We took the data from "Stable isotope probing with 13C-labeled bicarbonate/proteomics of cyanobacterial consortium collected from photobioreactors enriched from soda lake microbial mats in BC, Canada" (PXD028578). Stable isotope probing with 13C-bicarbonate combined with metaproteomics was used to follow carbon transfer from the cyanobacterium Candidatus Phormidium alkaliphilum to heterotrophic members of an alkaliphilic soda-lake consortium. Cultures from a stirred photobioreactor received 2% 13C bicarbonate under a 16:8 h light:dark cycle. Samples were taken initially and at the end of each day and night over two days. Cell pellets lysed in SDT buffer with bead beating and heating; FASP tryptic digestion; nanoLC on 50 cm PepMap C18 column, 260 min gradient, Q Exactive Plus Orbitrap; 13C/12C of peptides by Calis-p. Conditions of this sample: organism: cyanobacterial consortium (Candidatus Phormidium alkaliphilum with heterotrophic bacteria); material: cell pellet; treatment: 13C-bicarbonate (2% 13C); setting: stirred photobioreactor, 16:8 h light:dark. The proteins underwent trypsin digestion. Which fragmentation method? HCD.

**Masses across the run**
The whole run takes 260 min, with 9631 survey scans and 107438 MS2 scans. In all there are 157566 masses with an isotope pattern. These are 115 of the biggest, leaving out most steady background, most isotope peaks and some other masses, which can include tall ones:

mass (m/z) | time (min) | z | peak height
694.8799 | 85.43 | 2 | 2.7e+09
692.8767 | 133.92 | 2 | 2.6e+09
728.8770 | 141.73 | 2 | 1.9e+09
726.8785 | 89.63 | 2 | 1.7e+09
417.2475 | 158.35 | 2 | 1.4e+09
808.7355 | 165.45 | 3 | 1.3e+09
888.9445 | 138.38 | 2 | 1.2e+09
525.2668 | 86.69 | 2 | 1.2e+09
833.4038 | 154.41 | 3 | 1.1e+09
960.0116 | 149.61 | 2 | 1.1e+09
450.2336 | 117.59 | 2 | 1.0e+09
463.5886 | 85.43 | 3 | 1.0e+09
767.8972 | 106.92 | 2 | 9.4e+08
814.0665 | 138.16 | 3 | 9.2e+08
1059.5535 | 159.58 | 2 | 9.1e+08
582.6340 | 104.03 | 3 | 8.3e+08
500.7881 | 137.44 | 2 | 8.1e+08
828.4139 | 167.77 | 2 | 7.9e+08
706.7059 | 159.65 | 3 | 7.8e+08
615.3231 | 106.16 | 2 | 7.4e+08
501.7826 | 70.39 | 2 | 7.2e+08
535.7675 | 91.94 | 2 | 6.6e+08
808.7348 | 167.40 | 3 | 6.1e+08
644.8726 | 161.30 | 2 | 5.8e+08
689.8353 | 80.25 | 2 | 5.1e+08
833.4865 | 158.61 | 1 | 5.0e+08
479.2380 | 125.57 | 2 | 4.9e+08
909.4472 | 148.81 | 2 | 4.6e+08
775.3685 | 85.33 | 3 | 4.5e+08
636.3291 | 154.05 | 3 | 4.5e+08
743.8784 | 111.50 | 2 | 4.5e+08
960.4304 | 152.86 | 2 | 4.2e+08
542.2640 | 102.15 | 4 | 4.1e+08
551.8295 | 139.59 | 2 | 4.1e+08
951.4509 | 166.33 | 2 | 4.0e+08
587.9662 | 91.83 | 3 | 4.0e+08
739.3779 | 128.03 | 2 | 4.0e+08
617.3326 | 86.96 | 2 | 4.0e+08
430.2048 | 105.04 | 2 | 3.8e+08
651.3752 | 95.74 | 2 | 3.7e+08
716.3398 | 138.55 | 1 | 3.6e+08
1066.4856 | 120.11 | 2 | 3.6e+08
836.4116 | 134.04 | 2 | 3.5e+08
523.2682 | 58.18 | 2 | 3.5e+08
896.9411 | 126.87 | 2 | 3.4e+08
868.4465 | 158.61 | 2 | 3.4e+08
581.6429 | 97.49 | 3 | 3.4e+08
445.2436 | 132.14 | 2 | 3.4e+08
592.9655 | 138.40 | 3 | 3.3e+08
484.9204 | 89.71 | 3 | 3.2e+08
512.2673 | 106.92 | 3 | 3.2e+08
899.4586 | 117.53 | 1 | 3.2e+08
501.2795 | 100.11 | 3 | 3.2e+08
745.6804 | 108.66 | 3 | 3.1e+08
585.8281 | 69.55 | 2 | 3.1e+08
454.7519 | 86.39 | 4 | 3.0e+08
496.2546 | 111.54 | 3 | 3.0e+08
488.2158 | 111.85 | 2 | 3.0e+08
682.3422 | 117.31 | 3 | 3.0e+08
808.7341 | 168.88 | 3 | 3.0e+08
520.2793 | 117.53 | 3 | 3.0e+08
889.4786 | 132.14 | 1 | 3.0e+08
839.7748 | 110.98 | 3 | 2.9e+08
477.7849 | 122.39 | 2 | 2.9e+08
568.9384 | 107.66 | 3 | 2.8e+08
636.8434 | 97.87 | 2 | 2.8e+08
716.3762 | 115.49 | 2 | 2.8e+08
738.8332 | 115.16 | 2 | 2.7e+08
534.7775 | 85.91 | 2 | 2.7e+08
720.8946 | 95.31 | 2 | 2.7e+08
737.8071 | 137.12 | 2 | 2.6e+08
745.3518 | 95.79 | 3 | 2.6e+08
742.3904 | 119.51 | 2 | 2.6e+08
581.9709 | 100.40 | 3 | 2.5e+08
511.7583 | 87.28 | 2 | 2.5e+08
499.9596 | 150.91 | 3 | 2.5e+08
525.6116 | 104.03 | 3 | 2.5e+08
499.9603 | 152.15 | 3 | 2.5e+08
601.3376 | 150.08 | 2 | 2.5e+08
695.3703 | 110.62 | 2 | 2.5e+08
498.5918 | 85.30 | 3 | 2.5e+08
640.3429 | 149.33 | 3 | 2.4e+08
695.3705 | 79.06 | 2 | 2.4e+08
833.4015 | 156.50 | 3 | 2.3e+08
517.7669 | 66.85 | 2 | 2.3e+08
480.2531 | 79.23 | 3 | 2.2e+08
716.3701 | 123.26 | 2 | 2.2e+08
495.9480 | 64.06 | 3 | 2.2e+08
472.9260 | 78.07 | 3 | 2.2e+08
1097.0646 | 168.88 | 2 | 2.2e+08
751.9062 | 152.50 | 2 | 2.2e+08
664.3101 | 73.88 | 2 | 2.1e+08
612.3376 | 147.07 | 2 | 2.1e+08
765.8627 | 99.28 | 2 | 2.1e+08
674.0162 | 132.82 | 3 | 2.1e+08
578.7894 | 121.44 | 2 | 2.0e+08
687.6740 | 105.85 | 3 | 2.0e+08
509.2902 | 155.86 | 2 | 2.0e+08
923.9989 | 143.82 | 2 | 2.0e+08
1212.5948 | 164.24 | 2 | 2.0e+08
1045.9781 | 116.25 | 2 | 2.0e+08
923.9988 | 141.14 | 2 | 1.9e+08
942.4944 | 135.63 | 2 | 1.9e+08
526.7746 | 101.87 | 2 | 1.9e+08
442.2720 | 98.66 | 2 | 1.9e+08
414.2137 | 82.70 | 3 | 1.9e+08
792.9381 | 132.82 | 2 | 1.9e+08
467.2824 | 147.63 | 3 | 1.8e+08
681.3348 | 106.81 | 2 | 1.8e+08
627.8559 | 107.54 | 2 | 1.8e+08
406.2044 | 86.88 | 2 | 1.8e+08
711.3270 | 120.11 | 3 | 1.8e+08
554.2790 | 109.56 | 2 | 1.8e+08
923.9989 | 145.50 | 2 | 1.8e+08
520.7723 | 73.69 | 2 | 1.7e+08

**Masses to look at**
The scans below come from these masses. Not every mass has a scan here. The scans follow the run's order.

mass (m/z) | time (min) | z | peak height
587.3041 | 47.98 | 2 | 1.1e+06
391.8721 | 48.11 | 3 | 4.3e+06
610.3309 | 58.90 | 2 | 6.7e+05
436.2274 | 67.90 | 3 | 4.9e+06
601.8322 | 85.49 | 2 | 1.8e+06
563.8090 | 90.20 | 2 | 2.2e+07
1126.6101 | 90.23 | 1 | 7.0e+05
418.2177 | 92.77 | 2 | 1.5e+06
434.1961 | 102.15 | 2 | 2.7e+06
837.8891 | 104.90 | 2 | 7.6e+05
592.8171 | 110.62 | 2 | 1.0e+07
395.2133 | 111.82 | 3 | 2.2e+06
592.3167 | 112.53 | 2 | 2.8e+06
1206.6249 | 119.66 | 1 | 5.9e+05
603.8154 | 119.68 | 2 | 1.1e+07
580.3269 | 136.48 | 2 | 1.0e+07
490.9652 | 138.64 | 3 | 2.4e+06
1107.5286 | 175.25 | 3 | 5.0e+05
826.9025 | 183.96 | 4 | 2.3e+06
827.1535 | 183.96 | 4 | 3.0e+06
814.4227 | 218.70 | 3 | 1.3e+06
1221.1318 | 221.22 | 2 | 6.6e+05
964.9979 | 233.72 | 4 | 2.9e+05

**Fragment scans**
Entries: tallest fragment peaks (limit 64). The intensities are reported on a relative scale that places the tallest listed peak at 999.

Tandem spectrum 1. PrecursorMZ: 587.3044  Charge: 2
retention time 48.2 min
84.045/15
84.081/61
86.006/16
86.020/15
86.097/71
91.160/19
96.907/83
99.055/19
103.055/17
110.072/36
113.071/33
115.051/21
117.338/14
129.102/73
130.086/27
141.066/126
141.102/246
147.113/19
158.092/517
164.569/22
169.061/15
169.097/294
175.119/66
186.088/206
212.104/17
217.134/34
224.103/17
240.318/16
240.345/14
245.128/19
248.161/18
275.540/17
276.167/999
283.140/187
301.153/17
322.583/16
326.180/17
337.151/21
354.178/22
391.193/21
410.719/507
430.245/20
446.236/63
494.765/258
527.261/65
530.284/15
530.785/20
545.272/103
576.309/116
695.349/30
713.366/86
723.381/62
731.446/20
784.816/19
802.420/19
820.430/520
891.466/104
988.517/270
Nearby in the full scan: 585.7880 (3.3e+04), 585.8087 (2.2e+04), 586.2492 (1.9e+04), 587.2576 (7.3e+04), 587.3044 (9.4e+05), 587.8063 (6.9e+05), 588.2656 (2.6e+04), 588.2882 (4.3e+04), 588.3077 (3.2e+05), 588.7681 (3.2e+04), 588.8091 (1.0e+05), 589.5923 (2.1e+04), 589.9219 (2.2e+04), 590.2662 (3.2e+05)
Possible peptides:
1) NAPAPFGKDTR [high]
Annotation: 175.12 y1 | 276.17 y2 | 391.19 y3 | 576.31 y5 | 723.38 y6 | 820.43 y7 | 410.72 y7(2+) | 891.47 y8 | 446.24 y8(2+) | 988.52 y9 | 494.77 y9(2+) | 530.28 y10(2+) | 186.09 b2 | 283.14 b3 | 354.18 b4 | 802.42 y7-H2O | 169.06 b2-NH3 | 337.15 b4-NH3 | 158.09 a2 | 326.18 a4 | 141.10 int AP-CO | 169.10 int AP | 217.13 int PF-CO | 245.13 int PF | 301.15 int GKD | 430.25 int PFGK | 545.27 int PFGKD | 84.08 immonium K-NH3

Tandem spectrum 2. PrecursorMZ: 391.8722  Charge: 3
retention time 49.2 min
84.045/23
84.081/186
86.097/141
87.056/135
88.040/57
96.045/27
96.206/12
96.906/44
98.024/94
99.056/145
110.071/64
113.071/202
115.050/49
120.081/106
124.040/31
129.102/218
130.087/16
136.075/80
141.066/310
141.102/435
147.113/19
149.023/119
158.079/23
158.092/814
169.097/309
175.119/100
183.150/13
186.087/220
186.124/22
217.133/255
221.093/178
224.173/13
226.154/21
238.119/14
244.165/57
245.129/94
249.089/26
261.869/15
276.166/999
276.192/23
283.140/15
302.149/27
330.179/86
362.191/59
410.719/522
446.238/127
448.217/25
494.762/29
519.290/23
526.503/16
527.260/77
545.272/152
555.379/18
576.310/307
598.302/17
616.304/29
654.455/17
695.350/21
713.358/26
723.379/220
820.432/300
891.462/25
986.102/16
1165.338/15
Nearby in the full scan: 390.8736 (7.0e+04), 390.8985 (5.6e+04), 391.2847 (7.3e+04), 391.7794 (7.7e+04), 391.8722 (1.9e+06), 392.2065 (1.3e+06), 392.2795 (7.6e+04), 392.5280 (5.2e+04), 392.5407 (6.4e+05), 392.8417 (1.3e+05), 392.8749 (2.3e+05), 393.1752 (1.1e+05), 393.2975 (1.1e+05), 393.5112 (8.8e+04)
Same neutral mass as scan 1, at another charge. Recurring here: scan 1's y2, y5, y6, y7, y7(2+), y8, y8(2+) and y9(2+).
Possible peptides:
1) NAPAPFGKDTR [high]
Annotation: 175.12 y1 | 276.17 y2 | 519.29 y4 | 576.31 y5 | 723.38 y6 | 362.19 y6(2+) | 820.43 y7 | 410.72 y7(2+) | 891.46 y8 | 446.24 y8(2+) | 494.76 y9(2+) | 330.18 y9(3+) | 186.09 b2 | 283.14 b3 | 598.30 b6 | 87.06 a1 | 158.09 a2 | 141.10 int AP-CO | 169.10 int AP | 186.12 int GK | 217.13 int PF-CO | 245.13 int PF | 302.15 int PFG | 448.22 int FGKD | 545.27 int PFGKD | 84.08 immonium K-NH3 | 88.04 immonium D | 120.08 immonium F

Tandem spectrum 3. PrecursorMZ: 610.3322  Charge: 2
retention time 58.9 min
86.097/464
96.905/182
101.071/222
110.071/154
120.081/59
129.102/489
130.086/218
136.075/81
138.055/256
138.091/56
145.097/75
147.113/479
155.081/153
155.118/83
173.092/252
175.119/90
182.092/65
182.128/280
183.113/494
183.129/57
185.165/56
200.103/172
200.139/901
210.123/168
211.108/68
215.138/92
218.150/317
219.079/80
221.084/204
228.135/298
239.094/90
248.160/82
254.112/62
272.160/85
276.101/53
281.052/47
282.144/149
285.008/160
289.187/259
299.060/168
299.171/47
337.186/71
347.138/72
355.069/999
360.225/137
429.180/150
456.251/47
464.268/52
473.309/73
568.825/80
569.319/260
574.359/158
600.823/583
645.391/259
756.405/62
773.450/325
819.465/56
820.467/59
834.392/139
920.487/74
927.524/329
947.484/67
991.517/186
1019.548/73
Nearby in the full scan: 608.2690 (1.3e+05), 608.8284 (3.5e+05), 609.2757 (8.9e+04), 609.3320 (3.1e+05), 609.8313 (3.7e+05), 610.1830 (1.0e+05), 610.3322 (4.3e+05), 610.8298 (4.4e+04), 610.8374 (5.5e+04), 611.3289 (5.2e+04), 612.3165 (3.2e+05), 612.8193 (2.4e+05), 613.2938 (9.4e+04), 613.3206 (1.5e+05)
Possible peptides:
1) QVAM(+15.99)QATLAAAK isolated at M+1 [high]
Annotation: 147.11 y1 | 218.15 y2 | 289.19 y3 | 360.23 y4 | 473.31 y5 | 574.36 y6 | 645.39 y7 | 773.45 y8 | 920.49 y9 | 991.52 y10 | 228.14 b2 | 299.17 b3 | 129.10 y1-H2O | 130.09 y1-NH3 | 272.16 y3-NH3 | 927.52 y10-CH4SO | 210.12 b2-H2O | 211.11 b2-NH3 | 282.14 b3-NH3 | 429.18 b4-NH3 | 101.07 a1 | 200.14 a2 | 600.82 p-H2O(2+) | 145.10 int AT-CO | 155.08 int AT-H2O | 173.09 int AT | 200.10 int QA | 215.14 int TL | 219.08 int AM(+15.99) | 276.10 int M(+15.99)Q | 347.14 int AM(+15.99)Q | 86.10 immonium L/I

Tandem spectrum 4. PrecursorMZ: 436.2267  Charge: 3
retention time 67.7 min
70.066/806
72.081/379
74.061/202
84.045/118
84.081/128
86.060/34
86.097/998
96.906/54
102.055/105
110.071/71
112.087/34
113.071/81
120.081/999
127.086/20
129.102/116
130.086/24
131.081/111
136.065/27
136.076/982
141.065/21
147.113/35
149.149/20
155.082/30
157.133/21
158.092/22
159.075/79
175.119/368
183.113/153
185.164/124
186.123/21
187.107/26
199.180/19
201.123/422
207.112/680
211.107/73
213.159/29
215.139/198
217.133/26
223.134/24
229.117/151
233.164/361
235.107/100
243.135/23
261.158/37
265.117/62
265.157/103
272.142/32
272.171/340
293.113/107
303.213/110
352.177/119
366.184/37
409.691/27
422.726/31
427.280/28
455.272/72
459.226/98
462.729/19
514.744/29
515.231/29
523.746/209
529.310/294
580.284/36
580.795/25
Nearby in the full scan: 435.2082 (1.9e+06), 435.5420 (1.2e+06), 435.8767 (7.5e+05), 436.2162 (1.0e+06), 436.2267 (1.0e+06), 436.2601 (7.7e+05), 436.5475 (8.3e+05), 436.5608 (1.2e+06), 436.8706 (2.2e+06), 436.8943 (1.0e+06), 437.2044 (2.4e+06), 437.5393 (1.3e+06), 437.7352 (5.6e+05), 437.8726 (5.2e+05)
Possible peptides:
1) AYEVLSDPEKR [very low]
Annotation: 175.12 y1 | 303.21 y2 | 529.31 y4 | 265.16 y4(2+) | 366.18 y6(2+) | 422.73 y7(2+) | 235.11 b2 | 158.09 y1-NH3 | 207.11 a2 | 183.11 int LS-H2O | 185.16 int VL-CO | 201.12 int LS | 211.11 int EV-H2O | 213.16 int VL | 229.12 int EV | 265.12 int YE-CO | 293.11 int YE | 70.07 immonium P | 72.08 immonium V | 84.05 immonium E-H2O | 84.08 immonium K-NH3 | 86.10 immonium L/I | 102.06 immonium E | 112.09 immonium R-NH3 | 136.08 immonium Y

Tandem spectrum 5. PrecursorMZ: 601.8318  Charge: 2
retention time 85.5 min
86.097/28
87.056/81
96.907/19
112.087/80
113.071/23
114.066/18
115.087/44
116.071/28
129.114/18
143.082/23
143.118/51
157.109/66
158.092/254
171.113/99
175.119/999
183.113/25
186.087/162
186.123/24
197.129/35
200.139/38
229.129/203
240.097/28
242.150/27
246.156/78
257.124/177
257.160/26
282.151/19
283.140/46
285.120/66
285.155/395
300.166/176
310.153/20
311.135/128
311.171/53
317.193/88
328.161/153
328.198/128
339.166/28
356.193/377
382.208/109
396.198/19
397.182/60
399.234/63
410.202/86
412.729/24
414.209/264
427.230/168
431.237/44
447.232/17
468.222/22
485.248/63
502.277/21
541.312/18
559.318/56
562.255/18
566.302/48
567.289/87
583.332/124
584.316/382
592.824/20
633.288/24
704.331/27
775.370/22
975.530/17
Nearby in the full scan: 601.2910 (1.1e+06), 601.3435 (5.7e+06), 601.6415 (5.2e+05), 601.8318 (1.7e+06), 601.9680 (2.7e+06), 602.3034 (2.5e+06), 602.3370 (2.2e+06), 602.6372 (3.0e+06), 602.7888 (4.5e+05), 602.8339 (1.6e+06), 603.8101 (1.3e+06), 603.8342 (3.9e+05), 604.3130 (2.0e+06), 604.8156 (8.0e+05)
Possible peptides:
1) QVAMQATLAAAK [low]
2) QVAQMATLAAAK [very low]
Annotation, taking the likeliest candidate: 975.53 y10 | 200.14 a2 | 592.82 p-H2O(2+) | 86.10 immonium L/I

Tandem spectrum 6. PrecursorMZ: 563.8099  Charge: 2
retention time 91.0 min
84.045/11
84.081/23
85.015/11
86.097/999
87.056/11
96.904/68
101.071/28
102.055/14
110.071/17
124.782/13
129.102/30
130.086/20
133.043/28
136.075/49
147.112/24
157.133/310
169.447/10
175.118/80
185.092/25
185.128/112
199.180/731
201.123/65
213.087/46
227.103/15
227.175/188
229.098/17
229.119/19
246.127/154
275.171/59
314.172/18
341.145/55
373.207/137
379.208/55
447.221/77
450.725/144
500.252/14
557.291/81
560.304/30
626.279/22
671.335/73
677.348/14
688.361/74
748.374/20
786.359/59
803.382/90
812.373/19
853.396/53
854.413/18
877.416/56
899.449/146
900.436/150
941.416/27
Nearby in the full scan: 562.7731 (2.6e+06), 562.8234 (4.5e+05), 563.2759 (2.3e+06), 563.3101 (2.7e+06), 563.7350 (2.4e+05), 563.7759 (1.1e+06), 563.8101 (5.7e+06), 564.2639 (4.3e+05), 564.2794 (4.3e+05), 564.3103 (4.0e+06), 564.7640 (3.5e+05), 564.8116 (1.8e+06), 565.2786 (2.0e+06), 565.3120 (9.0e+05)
Possible peptides:
1) LILDNPSPEK isolated at M+1 [high]
Annotation: 147.11 y1 | 373.21 y3 | 557.29 y5 | 671.34 y6 | 786.36 y7 | 899.45 y8 | 227.18 b2 | 129.10 y1-H2O | 130.09 y1-NH3 | 199.18 a2 | 185.09 int PS | 201.12 int LD-CO | 227.10 int PE | 229.12 int LD | 84.05 immonium E-H2O | 84.08 immonium K-NH3 | 86.10 immonium L/I | 87.06 immonium N | 102.06 immonium E

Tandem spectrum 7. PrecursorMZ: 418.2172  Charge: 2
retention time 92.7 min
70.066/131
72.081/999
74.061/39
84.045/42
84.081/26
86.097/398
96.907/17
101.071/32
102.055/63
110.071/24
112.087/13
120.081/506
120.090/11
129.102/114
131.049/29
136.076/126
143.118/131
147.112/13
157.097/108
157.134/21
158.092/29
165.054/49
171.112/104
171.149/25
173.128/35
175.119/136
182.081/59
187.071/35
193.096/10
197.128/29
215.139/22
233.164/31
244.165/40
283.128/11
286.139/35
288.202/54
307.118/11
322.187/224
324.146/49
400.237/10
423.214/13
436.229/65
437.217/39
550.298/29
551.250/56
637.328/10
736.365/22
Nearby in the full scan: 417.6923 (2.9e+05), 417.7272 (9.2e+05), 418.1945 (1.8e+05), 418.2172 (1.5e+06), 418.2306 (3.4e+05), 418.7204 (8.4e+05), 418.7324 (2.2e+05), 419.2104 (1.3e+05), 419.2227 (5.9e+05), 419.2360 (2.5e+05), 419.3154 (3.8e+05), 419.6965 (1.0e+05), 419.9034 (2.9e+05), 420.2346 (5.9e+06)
Possible peptides:
1) VGELDFR [high]
Annotation: 175.12 y1 | 322.19 y2 | 437.22 y3 | 550.30 y4 | 736.37 y6 | 157.10 b2 | 286.14 b3 | 158.09 y1-NH3 | 129.10 a2 | 187.07 int GE | 72.08 immonium V | 84.05 immonium E-H2O | 86.10 immonium L/I | 102.06 immonium E | 112.09 immonium R-NH3 | 120.08 immonium F

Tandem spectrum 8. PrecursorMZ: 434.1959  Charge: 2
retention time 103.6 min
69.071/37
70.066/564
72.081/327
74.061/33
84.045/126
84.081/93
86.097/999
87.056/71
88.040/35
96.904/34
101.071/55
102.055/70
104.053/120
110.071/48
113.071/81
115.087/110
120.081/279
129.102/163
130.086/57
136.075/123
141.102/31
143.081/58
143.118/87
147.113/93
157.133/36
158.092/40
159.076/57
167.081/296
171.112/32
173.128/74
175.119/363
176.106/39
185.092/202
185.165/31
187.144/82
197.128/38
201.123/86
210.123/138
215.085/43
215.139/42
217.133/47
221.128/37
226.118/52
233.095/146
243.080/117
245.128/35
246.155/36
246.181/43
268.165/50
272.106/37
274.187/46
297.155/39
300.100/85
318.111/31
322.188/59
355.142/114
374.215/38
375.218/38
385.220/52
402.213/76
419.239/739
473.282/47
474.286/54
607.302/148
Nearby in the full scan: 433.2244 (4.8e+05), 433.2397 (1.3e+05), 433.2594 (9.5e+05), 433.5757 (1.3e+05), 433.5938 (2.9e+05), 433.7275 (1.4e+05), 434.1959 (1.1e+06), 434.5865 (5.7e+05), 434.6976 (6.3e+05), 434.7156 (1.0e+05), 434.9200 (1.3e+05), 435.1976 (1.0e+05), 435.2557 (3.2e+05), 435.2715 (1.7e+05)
Possible peptides:
1) EMGMPFR [high]
Annotation: 175.12 y1 | 322.19 y2 | 419.24 y3 | 607.30 y5 | 318.11 b3 | 158.09 y1-NH3 | 402.21 y3-NH3 | 243.08 b2-H2O | 300.10 b3-H2O | 102.06 a1 | 233.10 a2 | 70.07 immonium P | 84.05 immonium E-H2O | 104.05 immonium M | 120.08 immonium F

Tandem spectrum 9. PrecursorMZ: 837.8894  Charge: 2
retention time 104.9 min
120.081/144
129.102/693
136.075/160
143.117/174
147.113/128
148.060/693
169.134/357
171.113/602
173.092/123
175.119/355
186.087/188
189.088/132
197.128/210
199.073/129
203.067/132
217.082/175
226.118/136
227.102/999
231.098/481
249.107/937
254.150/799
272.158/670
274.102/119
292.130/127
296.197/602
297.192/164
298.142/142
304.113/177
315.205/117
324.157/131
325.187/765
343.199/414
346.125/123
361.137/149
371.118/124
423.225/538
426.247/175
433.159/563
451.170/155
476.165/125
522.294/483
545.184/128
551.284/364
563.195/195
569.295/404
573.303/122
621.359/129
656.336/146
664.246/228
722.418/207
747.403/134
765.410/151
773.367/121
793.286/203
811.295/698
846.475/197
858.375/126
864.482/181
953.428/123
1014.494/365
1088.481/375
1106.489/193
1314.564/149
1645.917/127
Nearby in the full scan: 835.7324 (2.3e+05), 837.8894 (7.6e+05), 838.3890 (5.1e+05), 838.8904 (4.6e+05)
Possible peptides:
1) VATAPEPVVSSGESDTE [high]
Annotation: 148.06 y1 | 249.11 y2 | 451.17 y4 | 811.30 y8 | 1106.49 y11 | 171.11 b2 | 272.16 b3 | 343.20 b4 | 569.30 b6 | 765.41 b8 | 864.48 b9 | 231.10 y2-H2O | 346.13 y3-H2O | 433.16 y4-H2O | 793.29 y8-H2O | 1088.48 y11-H2O | 1314.56 y13-H2O | 254.15 b3-H2O | 325.19 b4-H2O | 551.28 b6-H2O | 747.40 b8-H2O | 846.48 b9-H2O | 143.12 a2 | 315.21 a4 | 169.13 int PV-CO | 173.09 int AT | 189.09 int ES-CO | 197.13 int PV | 199.07 int ES-H2O | 203.07 int SD | 217.08 int ES | 227.10 int PE | 274.10 int SGE | 296.20 int PVV | 298.14 int APE | 304.11 int SDT | 324.16 int PEP | 361.14 int SSGE | 423.23 int PEPV | 522.29 int PEPVV

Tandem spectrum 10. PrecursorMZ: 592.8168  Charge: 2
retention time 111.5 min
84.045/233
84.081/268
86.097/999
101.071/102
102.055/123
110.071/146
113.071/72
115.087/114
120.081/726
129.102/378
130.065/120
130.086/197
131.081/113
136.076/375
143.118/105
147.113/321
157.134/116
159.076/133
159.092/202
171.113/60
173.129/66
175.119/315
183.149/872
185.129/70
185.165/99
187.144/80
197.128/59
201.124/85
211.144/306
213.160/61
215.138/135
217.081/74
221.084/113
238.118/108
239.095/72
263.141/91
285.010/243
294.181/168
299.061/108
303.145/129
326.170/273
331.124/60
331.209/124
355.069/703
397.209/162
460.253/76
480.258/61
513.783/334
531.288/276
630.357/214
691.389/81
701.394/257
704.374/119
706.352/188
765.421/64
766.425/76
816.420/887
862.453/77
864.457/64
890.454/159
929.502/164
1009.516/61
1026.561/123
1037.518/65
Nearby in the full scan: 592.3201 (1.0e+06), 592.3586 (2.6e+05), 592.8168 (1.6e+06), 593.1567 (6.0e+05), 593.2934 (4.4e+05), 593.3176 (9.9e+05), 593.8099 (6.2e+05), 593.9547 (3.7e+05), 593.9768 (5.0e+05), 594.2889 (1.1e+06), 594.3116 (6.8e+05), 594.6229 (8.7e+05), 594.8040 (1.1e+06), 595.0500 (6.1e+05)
Possible peptides:
1) YRPSLSWFK isolated at M+1 [medium]
Annotation: 147.11 y1 | 294.18 y2 | 480.26 y3 | 864.46 y7 | 704.37 b6 | 890.45 b7 | 1037.52 b8 | 129.10 y1-H2O | 130.09 y1-NH3 | 303.15 b2-NH3 | 862.45 a7 | 84.08 immonium K-NH3 | 86.10 immonium L/I | 120.08 immonium F | 136.08 immonium Y | 159.09 immonium W

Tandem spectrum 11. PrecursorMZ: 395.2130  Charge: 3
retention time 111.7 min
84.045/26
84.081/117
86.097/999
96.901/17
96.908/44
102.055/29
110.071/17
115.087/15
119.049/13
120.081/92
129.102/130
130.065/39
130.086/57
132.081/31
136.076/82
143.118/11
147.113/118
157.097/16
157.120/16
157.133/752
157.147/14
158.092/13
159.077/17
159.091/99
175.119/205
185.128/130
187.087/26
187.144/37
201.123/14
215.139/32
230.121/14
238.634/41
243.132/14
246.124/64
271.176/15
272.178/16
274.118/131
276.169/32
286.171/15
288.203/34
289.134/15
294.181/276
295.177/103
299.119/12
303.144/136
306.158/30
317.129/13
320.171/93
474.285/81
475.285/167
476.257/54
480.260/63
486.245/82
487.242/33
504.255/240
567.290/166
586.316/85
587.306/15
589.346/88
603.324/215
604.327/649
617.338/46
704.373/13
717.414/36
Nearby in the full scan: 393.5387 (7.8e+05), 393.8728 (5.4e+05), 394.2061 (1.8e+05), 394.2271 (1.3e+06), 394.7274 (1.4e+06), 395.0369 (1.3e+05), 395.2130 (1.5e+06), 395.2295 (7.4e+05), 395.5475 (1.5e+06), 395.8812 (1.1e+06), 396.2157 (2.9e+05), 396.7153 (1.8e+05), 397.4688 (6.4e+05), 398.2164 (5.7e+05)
Possible peptides:
1) YRPSLSWFK [high]
Annotation: 147.11 y1 | 294.18 y2 | 480.26 y3 | 567.29 y4 | 320.17 b2 | 504.26 b4 | 617.34 b5 | 704.37 b6 | 129.10 y1-H2O | 130.09 y1-NH3 | 276.17 y2-H2O | 303.14 b2-NH3 | 486.25 b4-H2O | 476.26 a4 | 589.35 a5 | 201.12 int SL | 246.12 int SW-CO | 274.12 int SW | 84.08 immonium K-NH3 | 86.10 immonium L/I | 120.08 immonium F | 136.08 immonium Y | 159.09 immonium W

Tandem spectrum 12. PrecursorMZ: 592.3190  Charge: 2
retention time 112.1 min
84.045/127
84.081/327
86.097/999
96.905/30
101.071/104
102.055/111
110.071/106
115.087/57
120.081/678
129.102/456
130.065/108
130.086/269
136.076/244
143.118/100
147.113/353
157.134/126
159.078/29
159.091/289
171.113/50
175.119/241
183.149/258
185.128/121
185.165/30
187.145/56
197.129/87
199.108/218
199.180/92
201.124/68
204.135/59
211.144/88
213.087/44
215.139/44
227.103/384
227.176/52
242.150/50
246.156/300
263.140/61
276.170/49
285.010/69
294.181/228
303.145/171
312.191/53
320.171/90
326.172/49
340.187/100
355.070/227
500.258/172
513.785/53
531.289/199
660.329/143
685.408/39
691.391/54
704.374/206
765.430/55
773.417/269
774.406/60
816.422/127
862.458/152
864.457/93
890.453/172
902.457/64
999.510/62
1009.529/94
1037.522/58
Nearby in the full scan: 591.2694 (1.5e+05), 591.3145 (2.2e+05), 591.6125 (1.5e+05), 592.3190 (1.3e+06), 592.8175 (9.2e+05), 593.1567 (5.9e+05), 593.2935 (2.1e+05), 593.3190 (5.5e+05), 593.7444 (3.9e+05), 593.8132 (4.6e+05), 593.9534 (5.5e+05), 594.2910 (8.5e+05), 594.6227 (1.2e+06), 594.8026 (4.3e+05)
The same neutral mass as scan 11, at another charge and at about the same time. Shared peaks include that scan's b2, b6, y1 and y2.
Possible peptides:
1) YRPSLSWFK [fairly high]
Annotation: 147.11 y1 | 294.18 y2 | 864.46 y7 | 320.17 b2 | 704.37 b6 | 890.45 b7 | 1037.52 b8 | 129.10 y1-H2O | 130.09 y1-NH3 | 276.17 y2-H2O | 303.15 b2-NH3 | 862.46 a7 | 1009.53 a8 | 84.08 immonium K-NH3 | 86.10 immonium L/I | 120.08 immonium F | 136.08 immonium Y | 159.09 immonium W

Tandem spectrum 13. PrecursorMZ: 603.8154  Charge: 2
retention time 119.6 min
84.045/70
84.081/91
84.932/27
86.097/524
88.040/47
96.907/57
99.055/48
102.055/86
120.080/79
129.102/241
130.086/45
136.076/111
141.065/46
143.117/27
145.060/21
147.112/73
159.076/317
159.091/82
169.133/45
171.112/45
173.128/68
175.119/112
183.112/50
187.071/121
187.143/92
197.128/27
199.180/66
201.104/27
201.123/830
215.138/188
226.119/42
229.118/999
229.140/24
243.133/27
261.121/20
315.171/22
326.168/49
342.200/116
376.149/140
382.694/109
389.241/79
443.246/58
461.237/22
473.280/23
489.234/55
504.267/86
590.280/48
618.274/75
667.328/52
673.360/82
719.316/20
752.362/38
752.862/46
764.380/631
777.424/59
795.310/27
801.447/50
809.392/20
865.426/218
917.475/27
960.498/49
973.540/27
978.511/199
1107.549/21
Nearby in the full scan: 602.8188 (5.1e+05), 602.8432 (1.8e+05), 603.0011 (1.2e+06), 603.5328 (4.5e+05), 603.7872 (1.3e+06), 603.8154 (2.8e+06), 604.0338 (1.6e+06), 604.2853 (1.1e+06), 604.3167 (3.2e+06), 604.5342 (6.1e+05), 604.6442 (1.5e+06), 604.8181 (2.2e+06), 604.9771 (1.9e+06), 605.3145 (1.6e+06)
Possible peptides:
1) VELTPYDLEK [high]
Annotation: 147.11 y1 | 389.24 y3 | 504.27 y4 | 667.33 y5 | 764.38 y6 | 382.69 y6(2+) | 865.43 y7 | 978.51 y8 | 1107.55 y9 | 229.12 b2 | 342.20 b3 | 443.25 b4 | 129.10 y1-H2O | 130.09 y1-NH3 | 960.50 y8-H2O | 201.12 a2 | 187.14 int LT-CO | 197.13 int LT-H2O | 215.14 int LT | 243.13 int EL | 261.12 int PY | 376.15 int PYD | 489.23 int PYDL | 618.27 int PYDLE | 84.05 immonium E-H2O | 84.08 immonium K-NH3 | 86.10 immonium L/I | 88.04 immonium D | 102.06 immonium E | 136.08 immonium Y

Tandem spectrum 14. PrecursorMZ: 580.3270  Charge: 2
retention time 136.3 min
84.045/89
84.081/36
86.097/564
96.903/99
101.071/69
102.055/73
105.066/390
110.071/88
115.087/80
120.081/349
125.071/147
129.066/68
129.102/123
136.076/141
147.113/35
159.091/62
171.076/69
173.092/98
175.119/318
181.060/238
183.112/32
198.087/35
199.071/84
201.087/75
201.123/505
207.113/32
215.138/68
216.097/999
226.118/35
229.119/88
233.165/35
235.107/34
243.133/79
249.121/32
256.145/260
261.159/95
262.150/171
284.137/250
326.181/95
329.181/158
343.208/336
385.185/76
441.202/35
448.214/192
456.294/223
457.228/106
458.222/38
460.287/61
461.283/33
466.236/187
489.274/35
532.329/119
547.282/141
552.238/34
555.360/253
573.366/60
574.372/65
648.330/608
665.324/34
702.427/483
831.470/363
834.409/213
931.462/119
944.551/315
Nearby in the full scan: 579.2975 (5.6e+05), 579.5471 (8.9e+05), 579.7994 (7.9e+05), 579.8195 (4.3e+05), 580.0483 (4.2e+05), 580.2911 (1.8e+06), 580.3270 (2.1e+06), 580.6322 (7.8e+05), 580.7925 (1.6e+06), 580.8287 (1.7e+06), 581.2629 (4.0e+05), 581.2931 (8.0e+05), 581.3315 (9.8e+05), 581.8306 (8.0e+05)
Possible peptides:
1) SQLEFVIPAR [high]
Annotation: 175.12 y1 | 343.21 y3 | 456.29 y4 | 555.36 y5 | 702.43 y6 | 831.47 y7 | 944.55 y8 | 216.10 b2 | 329.18 b3 | 458.22 b4 | 326.18 y3-NH3 | 198.09 b2-H2O | 199.07 b2-NH3 | 441.20 b4-NH3 | 215.14 int LE-CO | 243.13 int LE | 84.05 immonium E-H2O | 86.10 immonium L/I | 101.07 immonium Q | 102.06 immonium E | 120.08 immonium F

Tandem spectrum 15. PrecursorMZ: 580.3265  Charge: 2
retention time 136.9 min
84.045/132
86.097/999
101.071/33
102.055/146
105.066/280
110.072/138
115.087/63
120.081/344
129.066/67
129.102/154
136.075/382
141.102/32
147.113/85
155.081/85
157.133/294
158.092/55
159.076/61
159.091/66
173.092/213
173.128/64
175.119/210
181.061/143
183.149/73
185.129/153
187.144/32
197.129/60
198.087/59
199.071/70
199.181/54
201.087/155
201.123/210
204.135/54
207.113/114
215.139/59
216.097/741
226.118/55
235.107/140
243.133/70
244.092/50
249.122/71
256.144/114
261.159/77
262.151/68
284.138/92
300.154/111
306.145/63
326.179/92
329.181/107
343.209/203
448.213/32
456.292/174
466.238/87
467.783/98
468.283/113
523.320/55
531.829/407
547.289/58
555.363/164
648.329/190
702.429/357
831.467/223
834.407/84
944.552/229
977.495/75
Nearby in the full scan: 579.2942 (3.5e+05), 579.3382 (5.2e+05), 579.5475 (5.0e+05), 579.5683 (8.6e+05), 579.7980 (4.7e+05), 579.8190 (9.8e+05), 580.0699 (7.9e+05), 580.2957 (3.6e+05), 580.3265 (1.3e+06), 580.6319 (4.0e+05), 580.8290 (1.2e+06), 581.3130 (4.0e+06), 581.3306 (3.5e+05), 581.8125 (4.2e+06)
The same precursor as scan 14. Shared peaks include that scan's b3, y1, y3, y4, y5, y6, y7 and y8.
Possible peptides:
1) SQLEFVIPAR [high]
Annotation: 175.12 y1 | 343.21 y3 | 456.29 y4 | 555.36 y5 | 702.43 y6 | 831.47 y7 | 944.55 y8 | 216.10 b2 | 329.18 b3 | 158.09 y1-NH3 | 326.18 y3-NH3 | 198.09 b2-H2O | 199.07 b2-NH3 | 215.14 int LE-CO | 243.13 int LE | 84.05 immonium E-H2O | 86.10 immonium L/I | 101.07 immonium Q | 102.06 immonium E | 120.08 immonium F

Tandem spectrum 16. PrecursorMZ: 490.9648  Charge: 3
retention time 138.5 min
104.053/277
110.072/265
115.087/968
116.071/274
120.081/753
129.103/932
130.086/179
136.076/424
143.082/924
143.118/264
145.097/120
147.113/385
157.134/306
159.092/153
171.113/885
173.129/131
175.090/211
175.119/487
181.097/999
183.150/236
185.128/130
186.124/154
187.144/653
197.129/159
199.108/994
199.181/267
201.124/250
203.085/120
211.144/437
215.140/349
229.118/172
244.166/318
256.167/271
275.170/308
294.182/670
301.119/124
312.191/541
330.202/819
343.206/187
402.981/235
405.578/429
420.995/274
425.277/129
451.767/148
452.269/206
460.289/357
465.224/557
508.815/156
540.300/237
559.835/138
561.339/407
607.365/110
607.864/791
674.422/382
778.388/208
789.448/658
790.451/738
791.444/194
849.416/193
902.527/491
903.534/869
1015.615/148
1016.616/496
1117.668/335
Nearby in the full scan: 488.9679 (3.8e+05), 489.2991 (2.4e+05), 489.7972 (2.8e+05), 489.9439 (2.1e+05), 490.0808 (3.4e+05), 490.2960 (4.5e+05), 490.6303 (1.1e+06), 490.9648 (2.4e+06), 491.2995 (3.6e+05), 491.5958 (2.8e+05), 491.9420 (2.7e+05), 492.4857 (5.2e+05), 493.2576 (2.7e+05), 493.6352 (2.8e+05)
Possible peptides:
1) AALPTILDLTGKGAK isolated at M+2 [high]
Annotation: 147.11 y1 | 275.17 y3 | 460.29 y5 | 561.34 y6 | 674.42 y7 | 789.45 y8 | 902.53 y9 | 451.77 y9(2+) | 1015.62 y10 | 607.37 y12(2+) | 143.08 b2 | 256.17 b3 | 129.10 y1-H2O | 130.09 y1-NH3 | 201.12 y2-NH3 | 115.09 a2 | 294.18 int LPT-H2O | 312.19 int LPT | 425.28 int LPTI | 540.30 int PTILD | 452.27 y9(2+) M+1 | 607.86 y12(2+) M+1 | 790.45 y8 M+1 | 903.53 y9 M+1 | 1016.62 y10 M+1

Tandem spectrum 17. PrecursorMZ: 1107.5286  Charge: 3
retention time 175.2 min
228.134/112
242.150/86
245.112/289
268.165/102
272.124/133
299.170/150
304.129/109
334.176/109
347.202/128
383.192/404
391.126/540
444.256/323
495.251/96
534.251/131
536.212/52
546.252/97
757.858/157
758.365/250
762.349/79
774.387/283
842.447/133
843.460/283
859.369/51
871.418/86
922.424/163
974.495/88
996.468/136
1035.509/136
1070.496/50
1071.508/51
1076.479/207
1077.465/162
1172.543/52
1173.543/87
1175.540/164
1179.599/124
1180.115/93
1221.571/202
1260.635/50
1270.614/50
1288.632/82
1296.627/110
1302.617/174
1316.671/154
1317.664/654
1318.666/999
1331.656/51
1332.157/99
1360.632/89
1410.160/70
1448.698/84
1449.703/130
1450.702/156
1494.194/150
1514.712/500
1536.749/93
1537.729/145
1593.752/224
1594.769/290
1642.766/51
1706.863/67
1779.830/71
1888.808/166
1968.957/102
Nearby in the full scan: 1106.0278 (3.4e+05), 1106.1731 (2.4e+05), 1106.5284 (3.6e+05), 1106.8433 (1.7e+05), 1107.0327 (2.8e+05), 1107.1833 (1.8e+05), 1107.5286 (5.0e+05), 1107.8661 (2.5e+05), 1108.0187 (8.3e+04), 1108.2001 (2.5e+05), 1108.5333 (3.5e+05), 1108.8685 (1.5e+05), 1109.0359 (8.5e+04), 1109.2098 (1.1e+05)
Possible peptides:
1) GIYPAVDPLDSTSTM(+15.99)LQPEIVGQEHYDTAR isolated at M+1 [very low]
2) GIYPAVDPLDSTSTM(+15.99)LQ(+0.98)PEIVGQEHYDTAR [very low]
Annotation, taking the likeliest candidate: 347.20 y3 | 762.35 y6 | 1076.48 y9 | 1175.54 y10 | 1288.63 y11 | 1514.71 y13 | 757.86 y13(2+) | 1642.77 y14 | 1302.62 y23(2+) | 334.18 b3 | 1537.73 b28(2+) | 1270.61 y11-H2O | 758.37 y13(2+) M+1

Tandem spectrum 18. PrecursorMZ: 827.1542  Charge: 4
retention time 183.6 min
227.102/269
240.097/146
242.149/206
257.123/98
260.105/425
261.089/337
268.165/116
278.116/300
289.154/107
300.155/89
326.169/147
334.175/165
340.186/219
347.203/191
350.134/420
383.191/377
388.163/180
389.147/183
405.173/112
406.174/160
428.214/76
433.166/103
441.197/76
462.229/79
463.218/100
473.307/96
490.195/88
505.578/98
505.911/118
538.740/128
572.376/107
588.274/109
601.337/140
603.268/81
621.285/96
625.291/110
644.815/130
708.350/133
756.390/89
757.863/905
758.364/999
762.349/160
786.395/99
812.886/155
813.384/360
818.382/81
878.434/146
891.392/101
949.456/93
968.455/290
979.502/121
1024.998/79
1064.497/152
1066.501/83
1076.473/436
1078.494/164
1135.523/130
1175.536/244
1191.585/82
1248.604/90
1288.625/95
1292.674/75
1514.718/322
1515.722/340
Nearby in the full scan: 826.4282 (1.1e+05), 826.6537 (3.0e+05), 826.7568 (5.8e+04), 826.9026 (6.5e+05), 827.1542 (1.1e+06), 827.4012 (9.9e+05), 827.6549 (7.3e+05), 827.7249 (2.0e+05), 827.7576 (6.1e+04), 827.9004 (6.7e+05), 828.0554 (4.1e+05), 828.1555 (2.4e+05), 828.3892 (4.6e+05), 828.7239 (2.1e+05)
Possible peptides:
1) GIYPAVDPLDSTSTMLQPEIVGQEHYDTAR isolated at M+2 [fairly high]
Annotation: 347.20 y3 | 462.23 y4 | 625.29 y5 | 762.35 y6 | 891.39 y7 | 1076.47 y9 | 538.74 y9(2+) | 1175.54 y10 | 588.27 y10(2+) | 1288.63 y11 | 644.82 y11(2+) | 1514.72 y13 | 757.86 y13(2+) | 505.58 y13(3+) | 878.43 y15(2+) | 334.18 b3 | 601.34 b6 | 812.89 y14-H2O(2+) | 813.38 y14-NH3(2+) | 268.17 int PAV | 326.17 int DPL | 340.19 int PEI | 383.19 int PAVD | 441.20 int DPLD | 505.91 y13(3+) M+1 | 758.36 y13(2+) M+1 | 1515.72 y13 M+1

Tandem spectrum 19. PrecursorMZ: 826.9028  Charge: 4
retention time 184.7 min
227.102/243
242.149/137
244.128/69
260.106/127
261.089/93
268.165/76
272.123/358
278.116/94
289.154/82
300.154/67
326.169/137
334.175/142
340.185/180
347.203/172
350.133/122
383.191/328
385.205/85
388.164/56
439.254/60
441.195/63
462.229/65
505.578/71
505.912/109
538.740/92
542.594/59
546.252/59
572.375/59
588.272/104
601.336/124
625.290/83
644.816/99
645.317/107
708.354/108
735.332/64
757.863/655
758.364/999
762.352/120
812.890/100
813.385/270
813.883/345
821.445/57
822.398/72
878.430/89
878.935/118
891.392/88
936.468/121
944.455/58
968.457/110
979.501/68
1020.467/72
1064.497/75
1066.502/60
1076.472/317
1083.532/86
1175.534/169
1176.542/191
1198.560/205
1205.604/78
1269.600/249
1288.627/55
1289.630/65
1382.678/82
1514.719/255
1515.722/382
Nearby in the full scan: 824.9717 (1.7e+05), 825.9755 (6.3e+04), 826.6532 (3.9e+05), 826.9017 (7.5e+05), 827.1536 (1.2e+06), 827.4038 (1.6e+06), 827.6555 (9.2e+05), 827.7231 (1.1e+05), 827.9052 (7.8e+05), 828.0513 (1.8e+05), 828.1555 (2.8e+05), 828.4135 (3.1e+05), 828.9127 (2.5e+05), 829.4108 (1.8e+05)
Possible peptides:
1) GIYPAVDPLDSTSTMLQPEIVGQEHYDTAR isolated at M+1 [fairly high]
Annotation: 347.20 y3 | 462.23 y4 | 625.29 y5 | 762.35 y6 | 891.39 y7 | 1076.47 y9 | 538.74 y9(2+) | 1175.53 y10 | 588.27 y10(2+) | 1288.63 y11 | 644.82 y11(2+) | 1514.72 y13 | 757.86 y13(2+) | 505.58 y13(3+) | 878.43 y15(2+) | 334.18 b3 | 601.34 b6 | 812.89 y14-H2O(2+) | 813.39 y14-NH3(2+) | 822.40 p-NH3(4+) | 268.17 int PAV | 326.17 int DPL | 340.19 int PEI | 383.19 int PAVD | 439.25 int PEIV | 441.20 int DPLD | 505.91 y13(3+) M+1 | 645.32 y11(2+) M+1 | 758.36 y13(2+) M+1 | 813.88 y14-NH3(2+) M+1 | 878.94 y15(2+) M+1 | 1176.54 y10 M+1 | 1289.63 y11 M+1 | 1515.72 y13 M+1

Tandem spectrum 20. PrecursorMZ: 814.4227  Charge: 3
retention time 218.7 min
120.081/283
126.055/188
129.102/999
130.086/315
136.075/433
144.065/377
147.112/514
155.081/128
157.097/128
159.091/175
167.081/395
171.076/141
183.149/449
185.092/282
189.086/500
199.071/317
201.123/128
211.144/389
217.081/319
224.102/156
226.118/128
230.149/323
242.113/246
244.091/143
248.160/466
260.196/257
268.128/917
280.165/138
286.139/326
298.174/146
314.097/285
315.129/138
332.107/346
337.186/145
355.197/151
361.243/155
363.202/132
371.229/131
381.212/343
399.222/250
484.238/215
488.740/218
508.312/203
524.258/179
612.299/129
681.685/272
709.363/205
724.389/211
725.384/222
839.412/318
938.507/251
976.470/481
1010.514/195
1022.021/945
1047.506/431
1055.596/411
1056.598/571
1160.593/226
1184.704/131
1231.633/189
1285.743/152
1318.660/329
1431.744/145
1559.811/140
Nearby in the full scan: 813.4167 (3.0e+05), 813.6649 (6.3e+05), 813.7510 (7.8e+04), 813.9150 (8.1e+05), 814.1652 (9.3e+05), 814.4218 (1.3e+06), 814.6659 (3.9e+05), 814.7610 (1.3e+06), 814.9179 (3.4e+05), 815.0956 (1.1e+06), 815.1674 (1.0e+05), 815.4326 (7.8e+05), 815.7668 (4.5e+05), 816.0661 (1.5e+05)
Possible peptides:
1) IPSTPGSLEGALSALAHDSEFLTK [high]
Annotation: 147.11 y1 | 248.16 y2 | 361.24 y3 | 508.31 y4 | 724.39 y6 | 839.41 y7 | 976.47 y8 | 488.74 y8(2+) | 1047.51 y9 | 524.26 y9(2+) | 1160.59 y10 | 1231.63 y11 | 1318.66 y12 | 1431.74 y13 | 1559.81 y15 | 1022.02 y20(2+) | 211.14 b2 | 298.17 b3 | 399.22 b4 | 1010.51 b11 | 129.10 y1-H2O | 130.09 y1-NH3 | 230.15 y2-H2O | 280.17 b3-H2O | 381.21 b4-H2O | 183.15 a2 | 371.23 a4 | 155.08 int PG | 157.10 int PS-CO | 167.08 int PS-H2O | 171.08 int ST-H2O | 185.09 int PS | 189.09 int ST | 199.07 int SE-H2O | 201.12 int SL | 217.08 int SE | 224.10 int PGS-H2O | 242.11 int PGS | 268.13 int PST-H2O | 286.14 int PST | 314.10 int DSE-H2O | 332.11 int DSE | 355.20 int PGSL | 484.24 int PGSLE | 120.08 immonium F

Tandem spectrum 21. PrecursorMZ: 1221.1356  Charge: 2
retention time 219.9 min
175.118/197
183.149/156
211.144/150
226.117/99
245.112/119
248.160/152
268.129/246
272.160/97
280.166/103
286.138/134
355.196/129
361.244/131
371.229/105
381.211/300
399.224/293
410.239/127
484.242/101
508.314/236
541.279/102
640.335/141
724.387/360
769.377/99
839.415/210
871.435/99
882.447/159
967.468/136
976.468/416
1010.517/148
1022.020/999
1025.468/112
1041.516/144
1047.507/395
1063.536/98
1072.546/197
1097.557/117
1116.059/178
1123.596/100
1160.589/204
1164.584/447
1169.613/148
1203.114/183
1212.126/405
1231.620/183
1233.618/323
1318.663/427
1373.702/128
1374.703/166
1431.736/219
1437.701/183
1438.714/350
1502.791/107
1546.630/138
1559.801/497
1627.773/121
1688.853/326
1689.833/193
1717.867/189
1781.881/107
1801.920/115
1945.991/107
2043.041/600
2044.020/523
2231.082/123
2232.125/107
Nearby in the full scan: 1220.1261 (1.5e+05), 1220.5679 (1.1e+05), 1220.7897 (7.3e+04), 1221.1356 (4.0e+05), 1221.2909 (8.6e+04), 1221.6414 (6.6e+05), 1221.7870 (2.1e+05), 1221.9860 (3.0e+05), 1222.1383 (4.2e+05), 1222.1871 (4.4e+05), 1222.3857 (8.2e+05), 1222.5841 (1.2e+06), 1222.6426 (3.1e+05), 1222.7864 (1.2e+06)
Same neutral mass as scan 20, in a different charge state. Shared peaks include scan 20's y8, y9, y10, y11, y12, y13, y15 and y20(2+).
Possible peptides:
1) IPSTPGSLEGALSALAHDSEFLTK [high]
Annotation: 248.16 y2 | 361.24 y3 | 508.31 y4 | 724.39 y6 | 839.42 y7 | 976.47 y8 | 1047.51 y9 | 1160.59 y10 | 1231.62 y11 | 1318.66 y12 | 1431.74 y13 | 1502.79 y14 | 1559.80 y15 | 1688.85 y16 | 1801.92 y17 | 1945.99 y19 | 2043.04 y20 | 1022.02 y20(2+) | 1072.55 y21(2+) | 2231.08 y22 | 1116.06 y22(2+) | 1164.58 y23(2+) | 211.14 b2 | 399.22 b4 | 640.34 b7 | 882.45 b9 | 1010.52 b11 | 1123.60 b12 | 1717.87 b18 | 967.47 b20(2+) | 1097.56 b22(2+) | 1063.54 y21-H2O(2+) | 280.17 b3-H2O | 381.21 b4-H2O | 183.15 a2 | 371.23 a4 | 1212.13 p-H2O(2+) | 268.13 int PST-H2O | 272.16 int ALS | 286.14 int PST | 355.20 int PGSL | 484.24 int PGSLE

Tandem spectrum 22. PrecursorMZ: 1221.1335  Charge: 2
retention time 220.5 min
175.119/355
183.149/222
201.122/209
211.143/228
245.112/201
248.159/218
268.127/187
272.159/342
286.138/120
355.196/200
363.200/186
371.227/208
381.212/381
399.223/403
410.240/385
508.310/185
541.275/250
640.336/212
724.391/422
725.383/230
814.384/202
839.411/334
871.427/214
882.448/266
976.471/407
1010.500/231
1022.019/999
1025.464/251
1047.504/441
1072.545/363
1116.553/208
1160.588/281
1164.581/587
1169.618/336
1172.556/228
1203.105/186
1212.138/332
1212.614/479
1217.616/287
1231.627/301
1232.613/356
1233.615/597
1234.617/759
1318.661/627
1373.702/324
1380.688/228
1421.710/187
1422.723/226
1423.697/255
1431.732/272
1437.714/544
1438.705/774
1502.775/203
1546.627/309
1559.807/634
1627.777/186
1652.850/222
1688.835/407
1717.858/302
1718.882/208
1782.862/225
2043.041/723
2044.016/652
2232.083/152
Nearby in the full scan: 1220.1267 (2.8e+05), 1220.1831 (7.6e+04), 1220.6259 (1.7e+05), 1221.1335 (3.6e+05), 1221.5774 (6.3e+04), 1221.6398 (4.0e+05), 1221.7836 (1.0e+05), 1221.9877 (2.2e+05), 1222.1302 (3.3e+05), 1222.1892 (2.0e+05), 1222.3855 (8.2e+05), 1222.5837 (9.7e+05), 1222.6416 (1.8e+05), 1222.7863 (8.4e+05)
Same precursor as scan 21. Recurring here: that scan's y13, y14, y15, y16, y20, y20(2+), y21(2+) and y23(2+).
Possible peptides:
1) IPSTPGSLEGALSALAHDSEFLTK [high]
Annotation: 248.16 y2 | 508.31 y4 | 724.39 y6 | 839.41 y7 | 976.47 y8 | 1047.50 y9 | 1160.59 y10 | 1231.63 y11 | 1318.66 y12 | 1431.73 y13 | 1502.78 y14 | 1559.81 y15 | 1688.84 y16 | 2043.04 y20 | 1022.02 y20(2+) | 1072.55 y21(2+) | 1164.58 y23(2+) | 211.14 b2 | 399.22 b4 | 640.34 b7 | 882.45 b9 | 1010.50 b11 | 1717.86 b18 | 381.21 b4-H2O | 183.15 a2 | 371.23 a4 | 1212.14 p-H2O(2+) | 1212.61 p-NH3(2+) | 201.12 int SL | 268.13 int PST-H2O | 272.16 int ALS | 286.14 int PST | 355.20 int PGSL

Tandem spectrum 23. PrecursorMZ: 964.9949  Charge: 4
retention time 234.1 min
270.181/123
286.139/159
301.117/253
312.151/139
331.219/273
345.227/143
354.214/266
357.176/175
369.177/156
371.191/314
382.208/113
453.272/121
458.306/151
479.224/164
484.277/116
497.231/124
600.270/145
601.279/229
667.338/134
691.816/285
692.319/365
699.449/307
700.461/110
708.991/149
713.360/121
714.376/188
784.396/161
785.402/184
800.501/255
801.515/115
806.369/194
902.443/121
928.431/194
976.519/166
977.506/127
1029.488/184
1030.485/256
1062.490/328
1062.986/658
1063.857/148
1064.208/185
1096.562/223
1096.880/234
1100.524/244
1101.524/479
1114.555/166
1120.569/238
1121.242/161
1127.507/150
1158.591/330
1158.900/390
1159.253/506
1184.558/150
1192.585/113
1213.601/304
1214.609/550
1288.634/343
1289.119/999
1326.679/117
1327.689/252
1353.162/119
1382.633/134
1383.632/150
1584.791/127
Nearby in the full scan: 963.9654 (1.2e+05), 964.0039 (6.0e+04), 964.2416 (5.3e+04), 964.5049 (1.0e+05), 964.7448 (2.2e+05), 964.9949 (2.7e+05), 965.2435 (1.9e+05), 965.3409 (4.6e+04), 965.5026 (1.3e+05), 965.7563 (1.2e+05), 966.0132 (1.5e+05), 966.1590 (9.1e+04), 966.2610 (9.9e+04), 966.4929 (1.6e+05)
Possible peptides:
1) AGGPVDAVIEQLKPLLEPGDMIIDGGN(+0.98)SLYEDTDRR isolated at M+2 [fairly high]
Annotation: 331.22 y2 | 1383.63 y12 | 692.32 y12(2+) | 806.37 y14(2+) | 928.43 y16(2+) | 1062.99 y19(2+) | 708.99 y19(3+) | 1127.51 y20(2+) | 1289.12 y23(2+) | 1353.16 y24(2+) | 902.44 y24(3+) | 1096.56 y29(3+) | 1158.59 y31(3+) | 382.21 b5 | 497.23 b6 | 667.34 b8 | 479.22 b6-H2O | 354.21 a5 | 286.14 int VDA | 369.18 int GPVD | 453.27 int PLLE | 484.28 int IEQL

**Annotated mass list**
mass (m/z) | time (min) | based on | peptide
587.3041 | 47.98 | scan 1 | NAPAPFGKDTR
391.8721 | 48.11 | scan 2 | NAPAPFGKDTR
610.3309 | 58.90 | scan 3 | QVAM(+15.99)QATLAAAK isolated at M+1
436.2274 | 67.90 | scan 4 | AYEVLSDPEKR (only a guess)
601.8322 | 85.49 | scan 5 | QVAMQATLAAAK (uncertain)
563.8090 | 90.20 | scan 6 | LILDNPSPEK isolated at M+1
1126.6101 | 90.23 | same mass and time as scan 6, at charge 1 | LILDNPSPEK isolated at M+1
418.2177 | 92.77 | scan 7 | VGELDFR
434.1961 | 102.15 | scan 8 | EMGMPFR
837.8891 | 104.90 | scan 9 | VATAPEPVVSSGESDTE
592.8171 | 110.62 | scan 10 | YRPSLSWFK isolated at M+1 (uncertain)
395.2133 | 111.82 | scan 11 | YRPSLSWFK
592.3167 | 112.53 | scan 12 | YRPSLSWFK
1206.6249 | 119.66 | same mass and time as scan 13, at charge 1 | VELTPYDLEK
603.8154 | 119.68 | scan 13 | VELTPYDLEK
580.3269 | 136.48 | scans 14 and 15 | SQLEFVIPAR
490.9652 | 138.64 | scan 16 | AALPTILDLTGKGAK isolated at M+2
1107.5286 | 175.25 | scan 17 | GIYPAVDPLDSTSTM(+15.99)LQPEIVGQEHYDTAR isolated at M+1 (only a guess)
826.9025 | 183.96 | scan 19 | GIYPAVDPLDSTSTMLQPEIVGQEHYDTAR isolated at M+1
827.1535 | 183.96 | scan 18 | GIYPAVDPLDSTSTMLQPEIVGQEHYDTAR isolated at M+2
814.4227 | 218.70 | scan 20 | IPSTPGSLEGALSALAHDSEFLTK
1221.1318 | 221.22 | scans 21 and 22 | IPSTPGSLEGALSALAHDSEFLTK
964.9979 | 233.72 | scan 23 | AGGPVDAVIEQLKPLLEPGDMIIDGGN(+0.98)SLYEDTDRR isolated at M+2